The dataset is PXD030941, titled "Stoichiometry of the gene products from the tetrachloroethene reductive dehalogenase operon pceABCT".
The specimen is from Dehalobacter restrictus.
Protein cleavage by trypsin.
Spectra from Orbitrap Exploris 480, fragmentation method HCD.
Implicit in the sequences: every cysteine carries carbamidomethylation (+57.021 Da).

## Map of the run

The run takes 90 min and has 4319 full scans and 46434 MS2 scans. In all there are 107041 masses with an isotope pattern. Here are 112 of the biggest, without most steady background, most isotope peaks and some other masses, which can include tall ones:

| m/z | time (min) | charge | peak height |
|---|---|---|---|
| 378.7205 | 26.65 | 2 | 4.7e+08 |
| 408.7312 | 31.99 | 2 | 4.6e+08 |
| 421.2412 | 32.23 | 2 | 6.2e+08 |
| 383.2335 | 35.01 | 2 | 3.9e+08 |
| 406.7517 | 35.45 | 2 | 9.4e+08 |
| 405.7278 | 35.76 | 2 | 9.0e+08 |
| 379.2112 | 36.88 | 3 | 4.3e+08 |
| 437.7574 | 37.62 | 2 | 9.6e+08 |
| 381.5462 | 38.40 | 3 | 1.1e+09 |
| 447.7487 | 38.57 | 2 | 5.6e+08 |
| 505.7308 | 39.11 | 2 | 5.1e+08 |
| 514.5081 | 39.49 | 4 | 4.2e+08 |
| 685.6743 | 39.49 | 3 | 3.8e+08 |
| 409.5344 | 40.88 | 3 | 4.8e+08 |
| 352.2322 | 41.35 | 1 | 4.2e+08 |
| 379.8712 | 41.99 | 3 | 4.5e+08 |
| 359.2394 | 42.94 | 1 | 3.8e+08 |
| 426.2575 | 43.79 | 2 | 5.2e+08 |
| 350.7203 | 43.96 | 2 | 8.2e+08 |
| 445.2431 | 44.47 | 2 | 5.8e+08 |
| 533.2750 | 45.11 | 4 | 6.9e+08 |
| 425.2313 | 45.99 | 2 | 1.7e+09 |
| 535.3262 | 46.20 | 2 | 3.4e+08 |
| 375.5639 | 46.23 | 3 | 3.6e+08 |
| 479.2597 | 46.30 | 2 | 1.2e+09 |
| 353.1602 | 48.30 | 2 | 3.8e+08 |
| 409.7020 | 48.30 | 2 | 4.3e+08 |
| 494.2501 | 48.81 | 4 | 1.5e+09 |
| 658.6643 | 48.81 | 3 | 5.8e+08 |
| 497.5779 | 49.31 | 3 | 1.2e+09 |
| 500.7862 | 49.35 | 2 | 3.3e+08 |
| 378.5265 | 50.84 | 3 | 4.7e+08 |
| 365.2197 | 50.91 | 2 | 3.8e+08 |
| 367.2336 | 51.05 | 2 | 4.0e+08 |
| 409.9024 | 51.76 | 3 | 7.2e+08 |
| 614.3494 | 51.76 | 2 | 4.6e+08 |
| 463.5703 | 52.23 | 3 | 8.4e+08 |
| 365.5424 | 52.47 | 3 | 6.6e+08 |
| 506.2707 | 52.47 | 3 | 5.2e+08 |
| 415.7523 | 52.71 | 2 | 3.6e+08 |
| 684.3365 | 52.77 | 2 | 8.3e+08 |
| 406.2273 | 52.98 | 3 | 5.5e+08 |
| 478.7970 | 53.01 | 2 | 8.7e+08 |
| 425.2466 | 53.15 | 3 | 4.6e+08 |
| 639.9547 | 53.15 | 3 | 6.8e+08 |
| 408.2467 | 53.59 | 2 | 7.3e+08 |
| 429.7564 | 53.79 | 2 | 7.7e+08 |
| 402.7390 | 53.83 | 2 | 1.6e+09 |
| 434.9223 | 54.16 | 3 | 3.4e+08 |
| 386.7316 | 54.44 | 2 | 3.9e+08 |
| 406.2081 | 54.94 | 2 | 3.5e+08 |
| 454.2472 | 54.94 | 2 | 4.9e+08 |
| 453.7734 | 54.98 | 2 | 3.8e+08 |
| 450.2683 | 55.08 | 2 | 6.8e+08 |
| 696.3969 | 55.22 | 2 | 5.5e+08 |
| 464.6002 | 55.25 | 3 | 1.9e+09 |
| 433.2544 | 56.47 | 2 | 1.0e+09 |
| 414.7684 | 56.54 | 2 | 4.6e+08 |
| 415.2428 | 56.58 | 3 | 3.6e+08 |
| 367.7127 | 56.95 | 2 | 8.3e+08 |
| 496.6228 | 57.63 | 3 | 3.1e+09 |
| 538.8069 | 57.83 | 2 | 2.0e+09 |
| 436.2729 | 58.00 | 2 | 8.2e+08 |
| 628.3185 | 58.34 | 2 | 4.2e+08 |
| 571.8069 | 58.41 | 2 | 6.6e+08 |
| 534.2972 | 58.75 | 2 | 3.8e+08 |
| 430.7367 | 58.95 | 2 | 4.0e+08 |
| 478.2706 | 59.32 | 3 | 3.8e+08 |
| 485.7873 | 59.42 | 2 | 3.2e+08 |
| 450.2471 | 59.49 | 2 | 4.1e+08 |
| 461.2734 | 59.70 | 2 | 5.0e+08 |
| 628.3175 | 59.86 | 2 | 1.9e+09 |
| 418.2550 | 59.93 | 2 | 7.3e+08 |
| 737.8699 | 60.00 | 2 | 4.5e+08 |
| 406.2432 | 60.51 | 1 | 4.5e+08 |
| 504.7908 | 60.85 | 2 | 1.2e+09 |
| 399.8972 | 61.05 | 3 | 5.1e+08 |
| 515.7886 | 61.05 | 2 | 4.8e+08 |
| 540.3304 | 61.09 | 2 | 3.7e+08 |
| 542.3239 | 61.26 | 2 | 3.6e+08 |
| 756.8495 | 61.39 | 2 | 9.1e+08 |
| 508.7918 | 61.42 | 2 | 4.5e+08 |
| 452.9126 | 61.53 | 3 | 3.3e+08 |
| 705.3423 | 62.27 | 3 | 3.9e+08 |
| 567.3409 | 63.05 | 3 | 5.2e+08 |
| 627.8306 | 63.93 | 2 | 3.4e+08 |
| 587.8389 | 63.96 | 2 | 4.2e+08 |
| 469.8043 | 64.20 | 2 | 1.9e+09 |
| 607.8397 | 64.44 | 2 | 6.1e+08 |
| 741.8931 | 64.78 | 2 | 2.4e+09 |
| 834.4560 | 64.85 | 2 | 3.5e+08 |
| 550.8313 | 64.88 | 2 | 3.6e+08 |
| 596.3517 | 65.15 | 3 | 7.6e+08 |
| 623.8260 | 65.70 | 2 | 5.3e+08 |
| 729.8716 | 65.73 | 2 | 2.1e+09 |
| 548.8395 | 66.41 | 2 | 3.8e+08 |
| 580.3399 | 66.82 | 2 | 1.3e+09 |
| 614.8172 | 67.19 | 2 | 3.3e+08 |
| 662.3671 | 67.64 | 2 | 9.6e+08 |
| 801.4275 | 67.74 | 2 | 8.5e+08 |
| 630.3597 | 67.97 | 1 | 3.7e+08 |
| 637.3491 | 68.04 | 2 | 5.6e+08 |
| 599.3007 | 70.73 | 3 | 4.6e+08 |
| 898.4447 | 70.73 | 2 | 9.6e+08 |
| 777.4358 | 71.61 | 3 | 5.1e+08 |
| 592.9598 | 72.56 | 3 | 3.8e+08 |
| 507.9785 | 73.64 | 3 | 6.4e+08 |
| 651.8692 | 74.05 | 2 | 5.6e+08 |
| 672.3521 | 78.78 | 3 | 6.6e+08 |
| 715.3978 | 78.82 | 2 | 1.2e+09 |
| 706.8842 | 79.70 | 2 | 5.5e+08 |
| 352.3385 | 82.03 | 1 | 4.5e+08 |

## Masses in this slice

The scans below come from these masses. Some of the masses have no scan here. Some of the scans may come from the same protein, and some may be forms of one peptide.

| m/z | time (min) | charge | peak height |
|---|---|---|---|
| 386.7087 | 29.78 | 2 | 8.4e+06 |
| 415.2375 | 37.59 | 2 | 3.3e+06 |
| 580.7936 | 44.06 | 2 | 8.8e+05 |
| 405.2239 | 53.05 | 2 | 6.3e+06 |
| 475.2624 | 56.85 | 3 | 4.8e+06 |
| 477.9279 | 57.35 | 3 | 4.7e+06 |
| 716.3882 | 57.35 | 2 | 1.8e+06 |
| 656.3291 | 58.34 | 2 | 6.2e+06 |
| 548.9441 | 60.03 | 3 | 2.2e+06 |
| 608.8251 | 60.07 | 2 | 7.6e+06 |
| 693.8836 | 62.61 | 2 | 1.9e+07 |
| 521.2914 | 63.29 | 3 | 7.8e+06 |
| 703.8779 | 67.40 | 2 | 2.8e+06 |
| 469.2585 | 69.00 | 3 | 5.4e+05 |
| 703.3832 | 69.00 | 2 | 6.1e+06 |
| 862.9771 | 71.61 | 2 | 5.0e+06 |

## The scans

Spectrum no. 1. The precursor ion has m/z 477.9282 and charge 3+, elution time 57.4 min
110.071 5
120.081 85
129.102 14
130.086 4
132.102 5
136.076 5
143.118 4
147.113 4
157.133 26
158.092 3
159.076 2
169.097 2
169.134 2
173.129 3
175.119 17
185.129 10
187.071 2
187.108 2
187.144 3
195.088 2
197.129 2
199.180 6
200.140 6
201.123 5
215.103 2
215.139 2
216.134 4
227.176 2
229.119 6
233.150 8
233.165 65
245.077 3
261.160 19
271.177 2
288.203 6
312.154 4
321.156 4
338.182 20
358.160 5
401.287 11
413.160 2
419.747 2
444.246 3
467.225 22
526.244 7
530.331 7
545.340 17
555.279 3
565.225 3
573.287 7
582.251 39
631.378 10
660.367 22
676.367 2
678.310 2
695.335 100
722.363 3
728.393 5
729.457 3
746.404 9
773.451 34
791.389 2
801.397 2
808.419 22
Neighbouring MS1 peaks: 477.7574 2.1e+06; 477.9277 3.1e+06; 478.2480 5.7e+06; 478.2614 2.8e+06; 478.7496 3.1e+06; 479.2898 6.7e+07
Assignment: SKIDEIDTELLR (90%)
Explained peaks:
| m/z | ion |
|---|---|
| 158.092 | y(1)-NH3 |
| 175.119 | y(1) |
| 216.134 | b(2) |
| 271.177 | y(2)-NH3 |
| 288.203 | y(2) |
| 401.287 | y(3) |
| 444.246 | b(4) |
| 530.331 | y(4) |
| 555.279 | b(5)-H2O |
| 573.287 | b(5) |
| 631.378 | y(5) |
| 728.393 | y(6)-H2O |
| 746.404 | y(6) |
| 801.397 | b(7) |

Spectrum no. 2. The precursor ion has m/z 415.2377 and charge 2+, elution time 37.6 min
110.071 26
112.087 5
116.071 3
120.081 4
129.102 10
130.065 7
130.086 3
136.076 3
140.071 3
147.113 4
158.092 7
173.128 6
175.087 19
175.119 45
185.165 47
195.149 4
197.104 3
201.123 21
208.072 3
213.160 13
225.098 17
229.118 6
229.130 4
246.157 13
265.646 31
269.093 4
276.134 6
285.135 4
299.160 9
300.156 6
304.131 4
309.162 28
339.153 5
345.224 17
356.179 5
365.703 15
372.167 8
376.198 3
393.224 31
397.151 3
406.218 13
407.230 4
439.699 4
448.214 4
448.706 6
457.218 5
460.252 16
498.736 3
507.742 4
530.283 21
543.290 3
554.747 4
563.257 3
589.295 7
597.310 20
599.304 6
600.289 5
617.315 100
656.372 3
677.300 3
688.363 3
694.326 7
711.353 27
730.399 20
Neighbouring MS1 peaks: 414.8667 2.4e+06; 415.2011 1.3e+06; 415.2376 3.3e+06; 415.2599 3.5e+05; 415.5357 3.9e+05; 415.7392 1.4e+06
Assignment: VLSHFAR (99%)
Explained peaks:
| m/z | ion |
|---|---|
| 110.071 | Imm-H |
| 112.087 | Imm-R-NH3 |
| 120.081 | Imm-F |
| 158.092 | y(1)-NH3 |
| 173.128 | int. LS-CO |
| 175.119 | y(1) |
| 185.165 | a(2) |
| 195.149 | b(2)-H2O |
| 197.104 | int. SH-CO |
| 201.123 | int. LS |
| 213.160 | b(2) |
| 225.098 | int. SH |
| 229.130 | y(2)-NH3 |
| 246.157 | y(2) |
| 265.646 | y(4)(2+) |
| 285.135 | int. HF |
| 300.156 | y(5)-H2O(2+) |
| 309.162 | y(5)(2+) |
| 365.703 | y(6)(2+) |
| 372.167 | int. SHF |
| 376.198 | y(3)-NH3 |
| 393.224 | y(3) |
| 530.283 | y(4) |
| 599.304 | y(5)-H2O |
| 600.289 | y(5)-NH3 |
| 617.315 | y(5) |
| 730.399 | y(6) |

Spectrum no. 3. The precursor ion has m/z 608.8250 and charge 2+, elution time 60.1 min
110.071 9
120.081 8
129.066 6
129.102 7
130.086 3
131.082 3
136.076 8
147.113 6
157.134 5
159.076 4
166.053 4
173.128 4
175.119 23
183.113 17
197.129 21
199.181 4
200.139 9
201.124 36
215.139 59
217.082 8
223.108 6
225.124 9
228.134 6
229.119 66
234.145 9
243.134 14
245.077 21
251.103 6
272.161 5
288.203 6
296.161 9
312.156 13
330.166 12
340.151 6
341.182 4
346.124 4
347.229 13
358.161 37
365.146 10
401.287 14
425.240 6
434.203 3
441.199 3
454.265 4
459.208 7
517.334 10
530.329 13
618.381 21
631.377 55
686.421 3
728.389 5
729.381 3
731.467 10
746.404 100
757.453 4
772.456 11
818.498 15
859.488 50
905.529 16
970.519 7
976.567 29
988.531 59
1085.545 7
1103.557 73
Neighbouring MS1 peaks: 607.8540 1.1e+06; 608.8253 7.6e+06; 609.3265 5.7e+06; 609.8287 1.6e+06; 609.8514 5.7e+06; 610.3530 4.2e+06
Against scan 1, this peptide measures about 215.13 Da lighter. Shared peaks include scan 1's y(1), y(2), y(3), y(4), y(5) and y(6). Moved by the same mass: scan 1's b(4) to 229.119 (b(2) here), b(5) to 358.161 (b(3) here).
Assignment: IDEIDTELLR (99%)
Explained peaks:
| m/z | ion |
|---|---|
| 175.119 | y(1) |
| 201.124 | a(2) |
| 215.139 | int. EI-CO |
| 217.082 | int. DT |
| 225.124 | int. EI-H2O |
| 229.119 | b(2) |
| 243.134 | int. EI |
| 245.077 | int. DE |
| 288.203 | y(2) |
| 330.166 | a(3) |
| 340.151 | b(3)-H2O |
| 346.124 | int. DTE |
| 358.161 | b(3) |
| 401.287 | y(3) |
| 459.208 | int. EIDT |
| 530.329 | y(4) |
| 631.377 | y(5) |
| 728.389 | y(6)-H2O |
| 729.381 | y(6)-NH3 |
| 746.404 | y(6) |
| 859.488 | y(7) |
| 970.519 | y(8)-H2O |
| 988.531 | y(8) |
| 1085.545 | y(9)-H2O |
| 1103.557 | y(9) |

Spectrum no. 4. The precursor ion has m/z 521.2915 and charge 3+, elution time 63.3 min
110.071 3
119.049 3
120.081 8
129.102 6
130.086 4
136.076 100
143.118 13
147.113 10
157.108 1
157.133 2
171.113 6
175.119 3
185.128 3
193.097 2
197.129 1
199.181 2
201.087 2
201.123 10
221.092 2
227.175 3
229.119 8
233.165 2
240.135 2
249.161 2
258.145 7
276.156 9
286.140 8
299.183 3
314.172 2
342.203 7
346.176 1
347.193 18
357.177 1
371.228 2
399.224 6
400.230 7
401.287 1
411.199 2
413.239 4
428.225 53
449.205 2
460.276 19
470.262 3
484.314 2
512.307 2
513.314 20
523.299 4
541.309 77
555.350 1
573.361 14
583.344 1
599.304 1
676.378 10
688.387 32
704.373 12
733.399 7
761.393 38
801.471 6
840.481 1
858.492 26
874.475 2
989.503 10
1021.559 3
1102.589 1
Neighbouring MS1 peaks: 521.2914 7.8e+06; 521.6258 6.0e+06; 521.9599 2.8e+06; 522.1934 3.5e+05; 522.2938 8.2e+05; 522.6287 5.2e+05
Assignment: RAAELYGLDILAEK (99%)
Explained peaks:
| m/z | ion |
|---|---|
| 129.102 | y(1)-H2O |
| 130.086 | y(1)-NH3 |
| 136.076 | Imm-Y |
| 143.118 | int. GL-CO |
| 147.113 | y(1) |
| 157.133 | int. LA-CO |
| 171.113 | int. GL |
| 185.128 | int. LA |
| 193.097 | int. YG-CO |
| 199.181 | int. IL-CO |
| 201.087 | int. AE |
| 201.123 | int. LD-CO |
| 221.092 | int. YG |
| 227.175 | int. IL |
| 229.119 | int. LD |
| 258.145 | y(2)-H2O |
| 276.156 | y(2) |
| 286.140 | int. GLD |
| 299.183 | b(3) |
| 314.172 | int. AEL |
| 342.203 | int. LDI |
| 347.193 | y(3) |
| 399.224 | int. GLDI |
| 400.230 | a(4) |
| 411.199 | b(4)-NH3 |
| 413.239 | int. DILA |
| 428.225 | b(4) |
| 449.205 | int. YGLD |
| 460.276 | y(4) |
| 513.314 | a(5) |
| 523.299 | b(5)-H2O |
| 541.309 | b(5) |
| 555.350 | y(5)-H2O |
| 573.361 | y(5) |
| 676.378 | a(6) |
| 688.387 | y(6) |
| 704.373 | b(6) |
| 733.399 | a(7) |
| 761.393 | b(7) |
| 801.471 | y(7) |
| 840.481 | y(8)-H2O |
| 858.492 | y(8) |
| 874.475 | b(8) |
| 989.503 | b(9) |
| 1021.559 | y(9) |
| 1102.589 | b(10) |

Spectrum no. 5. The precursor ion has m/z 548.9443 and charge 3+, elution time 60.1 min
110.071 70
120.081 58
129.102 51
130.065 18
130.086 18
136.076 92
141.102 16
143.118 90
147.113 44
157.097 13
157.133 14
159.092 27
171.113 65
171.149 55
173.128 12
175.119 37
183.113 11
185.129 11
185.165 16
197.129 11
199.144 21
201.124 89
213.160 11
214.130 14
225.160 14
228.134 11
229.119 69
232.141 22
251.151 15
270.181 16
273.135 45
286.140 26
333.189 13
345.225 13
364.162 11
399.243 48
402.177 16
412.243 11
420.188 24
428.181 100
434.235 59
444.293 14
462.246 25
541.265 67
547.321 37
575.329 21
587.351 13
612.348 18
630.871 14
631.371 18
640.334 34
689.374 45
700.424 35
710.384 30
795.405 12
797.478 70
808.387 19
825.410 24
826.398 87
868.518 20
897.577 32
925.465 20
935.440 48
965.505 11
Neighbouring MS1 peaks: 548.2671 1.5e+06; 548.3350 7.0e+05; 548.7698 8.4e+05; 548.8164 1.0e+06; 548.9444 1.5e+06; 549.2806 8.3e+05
Assignment: RGTFLNMDYITASR (99%)
Explained peaks:
| m/z | ion |
|---|---|
| 120.081 | Imm-F |
| 136.076 | Imm-Y |
| 175.119 | y(1) |
| 214.130 | b(2) |
| 333.189 | y(3) |
| 434.235 | y(4) |
| 462.246 | b(4) |
| 547.321 | y(5) |
| 575.329 | b(5) |
| 689.374 | b(6) |
| 710.384 | y(6) |
| 808.387 | y(7)-NH3 |
| 825.410 | y(7) |
| 935.440 | b(8) |

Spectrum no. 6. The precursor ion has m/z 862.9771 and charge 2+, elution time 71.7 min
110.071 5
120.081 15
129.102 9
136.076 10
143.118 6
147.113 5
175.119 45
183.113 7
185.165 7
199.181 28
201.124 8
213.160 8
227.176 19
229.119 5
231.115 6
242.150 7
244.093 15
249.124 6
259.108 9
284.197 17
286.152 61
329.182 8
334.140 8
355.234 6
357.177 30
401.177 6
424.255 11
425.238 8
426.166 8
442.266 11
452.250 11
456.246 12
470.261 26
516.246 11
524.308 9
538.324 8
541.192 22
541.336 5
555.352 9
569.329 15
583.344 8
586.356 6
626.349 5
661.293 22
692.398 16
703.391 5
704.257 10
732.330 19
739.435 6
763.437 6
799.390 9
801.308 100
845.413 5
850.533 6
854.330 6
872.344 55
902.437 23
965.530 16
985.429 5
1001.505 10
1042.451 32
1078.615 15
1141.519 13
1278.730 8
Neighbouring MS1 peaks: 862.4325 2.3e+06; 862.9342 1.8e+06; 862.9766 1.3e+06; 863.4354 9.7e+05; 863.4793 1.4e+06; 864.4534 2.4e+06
Assignment: EFGLSIITTAPSVVYK (90%)
Explained peaks:
| m/z | ion |
|---|---|
| 120.081 | Imm-F |
| 129.102 | y(1)-H2O |
| 136.076 | Imm-Y |
| 147.113 | y(1) |
| 249.124 | a(2) |
| 259.108 | b(2)-H2O |
| 334.140 | b(3) |
| 516.246 | b(5)-H2O |
| 692.398 | y(6) |
| 763.437 | y(7) |
| 965.530 | y(9) |
| 1078.615 | y(10) |
| 1278.730 | y(12) |

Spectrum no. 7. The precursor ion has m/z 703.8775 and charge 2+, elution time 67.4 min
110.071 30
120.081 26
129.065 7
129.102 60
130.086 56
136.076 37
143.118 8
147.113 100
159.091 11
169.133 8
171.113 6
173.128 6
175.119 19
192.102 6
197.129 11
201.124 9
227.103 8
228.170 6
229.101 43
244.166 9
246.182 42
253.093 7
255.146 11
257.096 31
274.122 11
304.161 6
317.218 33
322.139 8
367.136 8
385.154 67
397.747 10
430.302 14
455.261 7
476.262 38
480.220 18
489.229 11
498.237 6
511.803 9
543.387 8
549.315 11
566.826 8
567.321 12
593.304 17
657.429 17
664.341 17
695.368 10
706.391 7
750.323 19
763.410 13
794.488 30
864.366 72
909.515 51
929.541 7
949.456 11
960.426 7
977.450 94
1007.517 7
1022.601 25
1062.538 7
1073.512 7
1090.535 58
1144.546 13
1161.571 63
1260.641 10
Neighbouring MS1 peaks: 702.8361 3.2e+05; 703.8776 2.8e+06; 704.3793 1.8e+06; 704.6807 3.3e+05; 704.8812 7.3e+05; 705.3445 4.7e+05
Assignment: CIQ(-nh3)IDHNLLAVK (75%)
Explained peaks:
| m/z | ion |
|---|---|
| 110.071 | Imm-H |
| 129.102 | y(1)-H2O |
| 130.086 | y(1)-NH3 |
| 143.118 | int. AV-CO |
| 147.113 | y(1) |
| 171.113 | int. AV |
| 228.170 | y(2)-H2O |
| 246.182 | y(2) |
| 253.093 | int. DH |
| 274.122 | b(2) |
| 317.218 | y(3) |
| 367.136 | int. DHN |
| 385.154 | b(3) |
| 397.747 | y(7)(2+) |
| 430.302 | y(4) |
| 455.261 | y(8)(2+) |
| 480.220 | int. IDHN |
| 489.229 | b(8)(2+) |
| 498.237 | b(4) |
| 511.803 | y(9)(2+) |
| 543.387 | y(5) |
| 567.321 | y(10)(2+) |
| 657.429 | y(6) |
| 695.368 | p-NH3(2+) |
| 750.323 | b(6) |
| 794.488 | y(7) |
| 864.366 | b(7) |
| 909.515 | y(8) |
| 949.456 | a(8) |
| 960.426 | b(8)-NH3 |
| 977.450 | b(8) |
| 1022.601 | y(9) |
| 1062.538 | a(9) |
| 1073.512 | b(9)-NH3 |
| 1090.535 | b(9) |
| 1144.546 | b(10)-NH3 |
| 1161.571 | b(10) |
| 1260.641 | b(11) |

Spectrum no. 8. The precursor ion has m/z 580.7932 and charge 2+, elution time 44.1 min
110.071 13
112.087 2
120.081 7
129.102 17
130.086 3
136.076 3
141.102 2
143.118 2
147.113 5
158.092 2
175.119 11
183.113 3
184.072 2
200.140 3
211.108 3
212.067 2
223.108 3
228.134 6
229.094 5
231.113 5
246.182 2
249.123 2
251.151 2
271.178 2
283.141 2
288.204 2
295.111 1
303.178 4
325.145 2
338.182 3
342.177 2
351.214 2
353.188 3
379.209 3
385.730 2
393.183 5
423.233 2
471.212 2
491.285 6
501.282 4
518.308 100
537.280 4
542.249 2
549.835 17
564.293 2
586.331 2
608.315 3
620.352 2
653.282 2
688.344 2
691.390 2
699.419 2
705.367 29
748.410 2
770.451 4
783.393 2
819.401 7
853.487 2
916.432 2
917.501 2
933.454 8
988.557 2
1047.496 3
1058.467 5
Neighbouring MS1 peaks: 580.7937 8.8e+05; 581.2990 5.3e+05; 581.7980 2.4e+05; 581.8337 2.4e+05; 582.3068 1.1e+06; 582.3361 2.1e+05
Assignment: INNNPANFTR (99%)
Explained peaks:
| m/z | ion |
|---|---|
| 112.087 | Imm-R-NH3 |
| 120.081 | Imm-F |
| 158.092 | y(1)-NH3 |
| 175.119 | y(1) |
| 200.140 | a(2) |
| 211.108 | b(2)-NH3 |
| 228.134 | b(2) |
| 283.141 | int. NPA |
| 342.177 | b(3) |
| 353.188 | y(6)(2+) |
| 423.233 | y(3) |
| 537.280 | y(4) |
| 608.315 | y(5) |
| 688.344 | y(6)-NH3 |
| 705.367 | y(6) |
| 916.432 | y(8)-NH3 |
| 933.454 | y(8) |
| 1047.496 | y(9) |

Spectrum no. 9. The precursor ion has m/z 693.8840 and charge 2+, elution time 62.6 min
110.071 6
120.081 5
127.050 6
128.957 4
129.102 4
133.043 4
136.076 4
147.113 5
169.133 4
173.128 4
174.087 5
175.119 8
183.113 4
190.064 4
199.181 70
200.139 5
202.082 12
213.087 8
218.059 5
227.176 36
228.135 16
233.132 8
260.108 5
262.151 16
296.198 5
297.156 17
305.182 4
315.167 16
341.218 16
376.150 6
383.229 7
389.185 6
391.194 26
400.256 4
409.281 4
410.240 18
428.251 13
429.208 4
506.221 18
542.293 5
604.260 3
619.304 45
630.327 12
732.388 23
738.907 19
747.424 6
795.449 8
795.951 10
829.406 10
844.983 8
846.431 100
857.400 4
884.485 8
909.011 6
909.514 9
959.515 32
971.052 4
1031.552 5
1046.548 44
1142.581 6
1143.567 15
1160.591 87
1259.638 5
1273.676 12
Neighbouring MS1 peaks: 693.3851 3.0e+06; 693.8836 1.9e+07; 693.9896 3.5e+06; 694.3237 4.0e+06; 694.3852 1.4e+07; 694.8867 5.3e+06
Assignment: ILNSINILDESR (99%)
Explained peaks:
| m/z | ion |
|---|---|
| 174.087 | int. NS-CO |
| 175.119 | y(1) |
| 199.181 | a(2) |
| 200.139 | int. LN-CO |
| 202.082 | int. NS |
| 227.176 | b(2) |
| 228.135 | int. LN |
| 262.151 | y(2) |
| 297.156 | int. LNS-H2O |
| 315.167 | int. LNS |
| 341.218 | b(3) |
| 391.194 | y(3) |
| 400.256 | a(4) |
| 410.240 | b(4)-H2O |
| 428.251 | b(4) |
| 429.208 | int. NSIN |
| 506.221 | y(4) |
| 619.304 | y(5) |
| 732.388 | y(6) |
| 829.406 | y(7)-NH3 |
| 846.431 | y(7) |
| 959.515 | y(8) |
| 1046.548 | y(9) |
| 1142.581 | y(10)-H2O |
| 1143.567 | y(10)-NH3 |
| 1160.591 | y(10) |
| 1273.676 | y(11) |
Further peaks fit a co-eluting peptide: CGPDYIDPMFHTEVIGTK, 3+, precursor 693.99. Ions: y(1) 147.113, b(2) 218.059, y(3) 305.182, y(7) 747.424, y(8) 884.485, y(9) 1031.552, y(11) 1259.638

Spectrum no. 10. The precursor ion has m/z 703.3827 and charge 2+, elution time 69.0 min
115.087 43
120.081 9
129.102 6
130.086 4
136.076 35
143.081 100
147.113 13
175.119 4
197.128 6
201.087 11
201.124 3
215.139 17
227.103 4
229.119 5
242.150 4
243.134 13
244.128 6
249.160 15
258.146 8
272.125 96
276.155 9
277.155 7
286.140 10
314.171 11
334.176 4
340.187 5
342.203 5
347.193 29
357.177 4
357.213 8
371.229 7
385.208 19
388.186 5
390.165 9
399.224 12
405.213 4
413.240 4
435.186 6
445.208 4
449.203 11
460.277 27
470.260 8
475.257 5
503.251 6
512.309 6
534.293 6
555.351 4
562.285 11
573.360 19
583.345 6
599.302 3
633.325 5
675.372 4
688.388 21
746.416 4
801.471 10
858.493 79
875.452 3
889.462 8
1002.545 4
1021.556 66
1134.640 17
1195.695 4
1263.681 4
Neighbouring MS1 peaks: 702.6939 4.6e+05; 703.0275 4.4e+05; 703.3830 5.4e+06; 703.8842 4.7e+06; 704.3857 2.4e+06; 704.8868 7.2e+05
Against scan 4, this peptide measures about 156.10 Da lighter. Recurring here: that scan's y(2), y(3), y(4), y(5), y(6), y(7), y(8) and y(9). Shifted by that mass: scan 4's b(3) to 143.081 (b(2) here), b(4) to 272.125 (b(3) here), b(5) to 385.208 (b(4) here).
Assignment: AAELYGLDILAEK (99%)
Explained peaks:
| m/z | ion |
|---|---|
| 115.087 | a(2) |
| 129.102 | y(1)-H2O |
| 130.086 | y(1)-NH3 |
| 136.076 | Imm-Y |
| 143.081 | b(2) |
| 147.113 | y(1) |
| 201.087 | int. AE |
| 201.124 | int. LD-CO |
| 215.139 | int. EL-CO |
| 229.119 | int. LD |
| 243.134 | int. EL |
| 244.128 | a(3) |
| 249.160 | int. LY-CO |
| 258.146 | y(2)-H2O |
| 272.125 | b(3) |
| 276.155 | y(2) |
| 277.155 | int. LY |
| 286.140 | int. GLD |
| 314.171 | int. AEL |
| 334.176 | int. LYG |
| 342.203 | int. LDI |
| 347.193 | y(3) |
| 357.213 | a(4) |
| 385.208 | b(4) |
| 399.224 | int. GLDI |
| 413.240 | int. DILA |
| 449.203 | int. YGLD |
| 460.277 | y(4) |
| 555.351 | y(5)-H2O |
| 573.360 | y(5) |
| 688.388 | y(6) |
| 801.471 | y(7) |
| 858.493 | y(8) |
| 1021.556 | y(9) |
| 1134.640 | y(10) |
| 1263.681 | y(11) |

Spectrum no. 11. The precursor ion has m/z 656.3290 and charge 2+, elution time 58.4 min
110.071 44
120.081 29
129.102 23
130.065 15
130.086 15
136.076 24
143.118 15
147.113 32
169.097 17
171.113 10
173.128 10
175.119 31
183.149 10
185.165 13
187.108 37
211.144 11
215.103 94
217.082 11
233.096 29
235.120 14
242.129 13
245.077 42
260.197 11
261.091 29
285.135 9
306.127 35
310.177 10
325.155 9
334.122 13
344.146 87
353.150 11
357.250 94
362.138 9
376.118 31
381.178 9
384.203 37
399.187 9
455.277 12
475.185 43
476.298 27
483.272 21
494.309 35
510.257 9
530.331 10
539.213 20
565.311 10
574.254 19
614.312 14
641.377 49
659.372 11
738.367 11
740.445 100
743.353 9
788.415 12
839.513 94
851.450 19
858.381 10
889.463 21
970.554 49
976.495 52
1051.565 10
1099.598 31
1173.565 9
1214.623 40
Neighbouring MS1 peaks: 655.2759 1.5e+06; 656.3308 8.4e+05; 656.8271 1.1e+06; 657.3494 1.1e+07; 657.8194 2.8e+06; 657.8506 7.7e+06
Assignment: METVIEVAEYK (90%)
Explained peaks:
| m/z | ion |
|---|---|
| 129.102 | y(1)-H2O |
| 130.086 | y(1)-NH3 |
| 136.076 | Imm-Y |
| 147.113 | y(1) |
| 233.096 | a(2) |
| 261.091 | b(2) |
| 310.177 | y(2) |
| 362.138 | b(3) |
| 510.257 | y(4) |
| 738.367 | y(6) |
| 851.450 | y(7) |
| 1051.565 | y(9) |
Further peaks fit a co-eluting peptide: M(ox)WSTEEILER, 2+, precursor 655.31. Ions: y(1) 175.119, b(2) 334.122, y(4) 530.331, y(5) 659.372, y(6) 788.415, y(7) 889.463, y(8) 976.495

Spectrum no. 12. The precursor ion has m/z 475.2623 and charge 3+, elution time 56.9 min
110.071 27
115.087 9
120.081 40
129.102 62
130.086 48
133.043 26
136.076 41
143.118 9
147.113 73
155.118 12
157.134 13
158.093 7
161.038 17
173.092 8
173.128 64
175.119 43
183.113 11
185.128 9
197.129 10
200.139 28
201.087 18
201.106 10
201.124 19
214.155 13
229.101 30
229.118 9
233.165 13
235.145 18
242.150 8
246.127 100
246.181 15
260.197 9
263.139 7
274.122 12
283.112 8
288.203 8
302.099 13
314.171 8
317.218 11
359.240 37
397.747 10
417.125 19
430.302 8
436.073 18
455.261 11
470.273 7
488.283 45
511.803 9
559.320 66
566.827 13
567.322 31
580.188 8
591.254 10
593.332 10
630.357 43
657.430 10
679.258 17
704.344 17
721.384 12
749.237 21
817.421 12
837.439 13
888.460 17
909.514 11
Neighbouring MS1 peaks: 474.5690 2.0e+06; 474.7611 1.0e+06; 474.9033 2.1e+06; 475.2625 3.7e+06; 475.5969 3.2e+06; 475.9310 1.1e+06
Assignment: CIQIDHNLLAVK (99%)
Explained peaks:
| m/z | ion |
|---|---|
| 110.071 | Imm-H |
| 129.102 | y(1)-H2O |
| 130.086 | y(1)-NH3 |
| 133.043 | a(1) |
| 147.113 | y(1) |
| 246.127 | a(2) |
| 246.181 | y(2) |
| 274.122 | b(2) |
| 317.218 | y(3) |
| 397.747 | y(7)(2+) |
| 430.302 | y(4) |
| 455.261 | y(8)(2+) |
| 511.803 | y(9)(2+) |
| 566.827 | y(10)-H2O(2+) |
| 567.322 | y(10)-NH3(2+) |
| 657.430 | y(6) |
| 909.514 | y(8) |

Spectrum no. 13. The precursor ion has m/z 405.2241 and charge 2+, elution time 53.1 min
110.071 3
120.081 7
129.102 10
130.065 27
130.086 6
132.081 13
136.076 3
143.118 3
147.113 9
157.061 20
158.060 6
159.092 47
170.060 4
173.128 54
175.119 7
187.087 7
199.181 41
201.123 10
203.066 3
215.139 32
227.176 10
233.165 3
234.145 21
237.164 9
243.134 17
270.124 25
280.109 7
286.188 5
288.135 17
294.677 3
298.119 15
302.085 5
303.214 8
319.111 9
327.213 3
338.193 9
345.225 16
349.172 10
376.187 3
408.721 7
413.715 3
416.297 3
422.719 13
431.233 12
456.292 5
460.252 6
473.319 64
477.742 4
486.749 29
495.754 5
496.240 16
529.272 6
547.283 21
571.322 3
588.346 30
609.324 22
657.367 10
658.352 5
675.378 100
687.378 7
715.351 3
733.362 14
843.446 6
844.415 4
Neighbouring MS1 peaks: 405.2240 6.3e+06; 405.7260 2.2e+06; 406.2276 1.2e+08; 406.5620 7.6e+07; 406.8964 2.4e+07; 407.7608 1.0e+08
Assignment: SLIFDSK (75%)
Explained peaks:
| m/z | ion |
|---|---|
| 120.081 | Imm-F |
| 129.102 | y(1)-H2O |
| 130.086 | y(1)-NH3 |
| 147.113 | y(1) |
| 173.128 | a(2) |
| 201.123 | b(2) |
| 234.145 | y(2) |
| 349.172 | y(3) |
| 496.240 | y(4) |
| 609.324 | y(5) |

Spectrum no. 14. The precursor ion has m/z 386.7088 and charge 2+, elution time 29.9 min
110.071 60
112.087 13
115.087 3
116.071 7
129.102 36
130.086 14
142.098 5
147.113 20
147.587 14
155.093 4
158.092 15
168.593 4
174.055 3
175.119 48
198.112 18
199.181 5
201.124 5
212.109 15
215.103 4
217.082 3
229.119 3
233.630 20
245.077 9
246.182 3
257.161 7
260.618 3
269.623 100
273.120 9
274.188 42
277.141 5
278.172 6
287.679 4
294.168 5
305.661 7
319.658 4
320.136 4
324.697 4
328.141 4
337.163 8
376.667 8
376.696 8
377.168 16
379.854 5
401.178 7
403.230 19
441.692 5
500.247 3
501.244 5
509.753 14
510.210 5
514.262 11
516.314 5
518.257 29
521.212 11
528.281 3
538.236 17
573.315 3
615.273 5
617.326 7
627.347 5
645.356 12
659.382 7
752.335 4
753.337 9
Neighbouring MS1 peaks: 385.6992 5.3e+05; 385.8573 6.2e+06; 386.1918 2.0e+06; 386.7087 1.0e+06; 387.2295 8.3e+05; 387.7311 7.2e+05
Assignment: no reliable match

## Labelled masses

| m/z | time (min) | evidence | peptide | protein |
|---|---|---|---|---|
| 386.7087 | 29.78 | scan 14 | unlabelled | - |
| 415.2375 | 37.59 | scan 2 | VLSHFAR | pheA |
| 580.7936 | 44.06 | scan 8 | INNNPANFTR | pheA |
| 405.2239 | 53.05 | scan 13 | SLIFDSK (uncertain) | lepA, if the peptide is right |
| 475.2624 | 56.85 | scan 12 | CIQIDHNLLAVK | pheA |
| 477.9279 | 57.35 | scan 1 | SKIDEIDTELLR | pheA |
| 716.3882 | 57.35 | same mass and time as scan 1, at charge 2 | SKIDEIDTELLR | pheA |
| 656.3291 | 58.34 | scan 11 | METVIEVAEYK | pheA |
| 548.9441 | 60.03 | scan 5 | RGTFLNMDYITASR | lepA |
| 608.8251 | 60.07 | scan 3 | IDEIDTELLR | pheA |
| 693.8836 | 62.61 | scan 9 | ILNSINILDESR | pheA |
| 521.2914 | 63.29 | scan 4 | RAAELYGLDILAEK | pheA |
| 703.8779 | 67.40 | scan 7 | CIQ(-nh3)IDHNLLAVK (uncertain) | pheA, if the peptide is right |
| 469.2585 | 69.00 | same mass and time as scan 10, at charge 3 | AAELYGLDILAEK | pheA |
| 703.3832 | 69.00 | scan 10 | AAELYGLDILAEK | pheA |
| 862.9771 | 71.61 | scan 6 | EFGLSIITTAPSVVYK | lepA |

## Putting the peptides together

- Scans 1, 2, 3, 4, 8, 9, 10, 11 and 12: 9 peptides of Bifunctional chorismate mutase/prephenate dehydratase (pheA, A0A857DID0). These scans cover residues 14-25, 31-53, 200-211, 271-294 and 327-333 of its 395 residues. Scan 7 may belong here too.
- Scans 5 and 6: 2 peptides of Elongation factor 4 (lepA, A0A857DFZ2). These scans cover residues 362-377 and 430-443 of its 601 residues. Scan 13 may belong here too.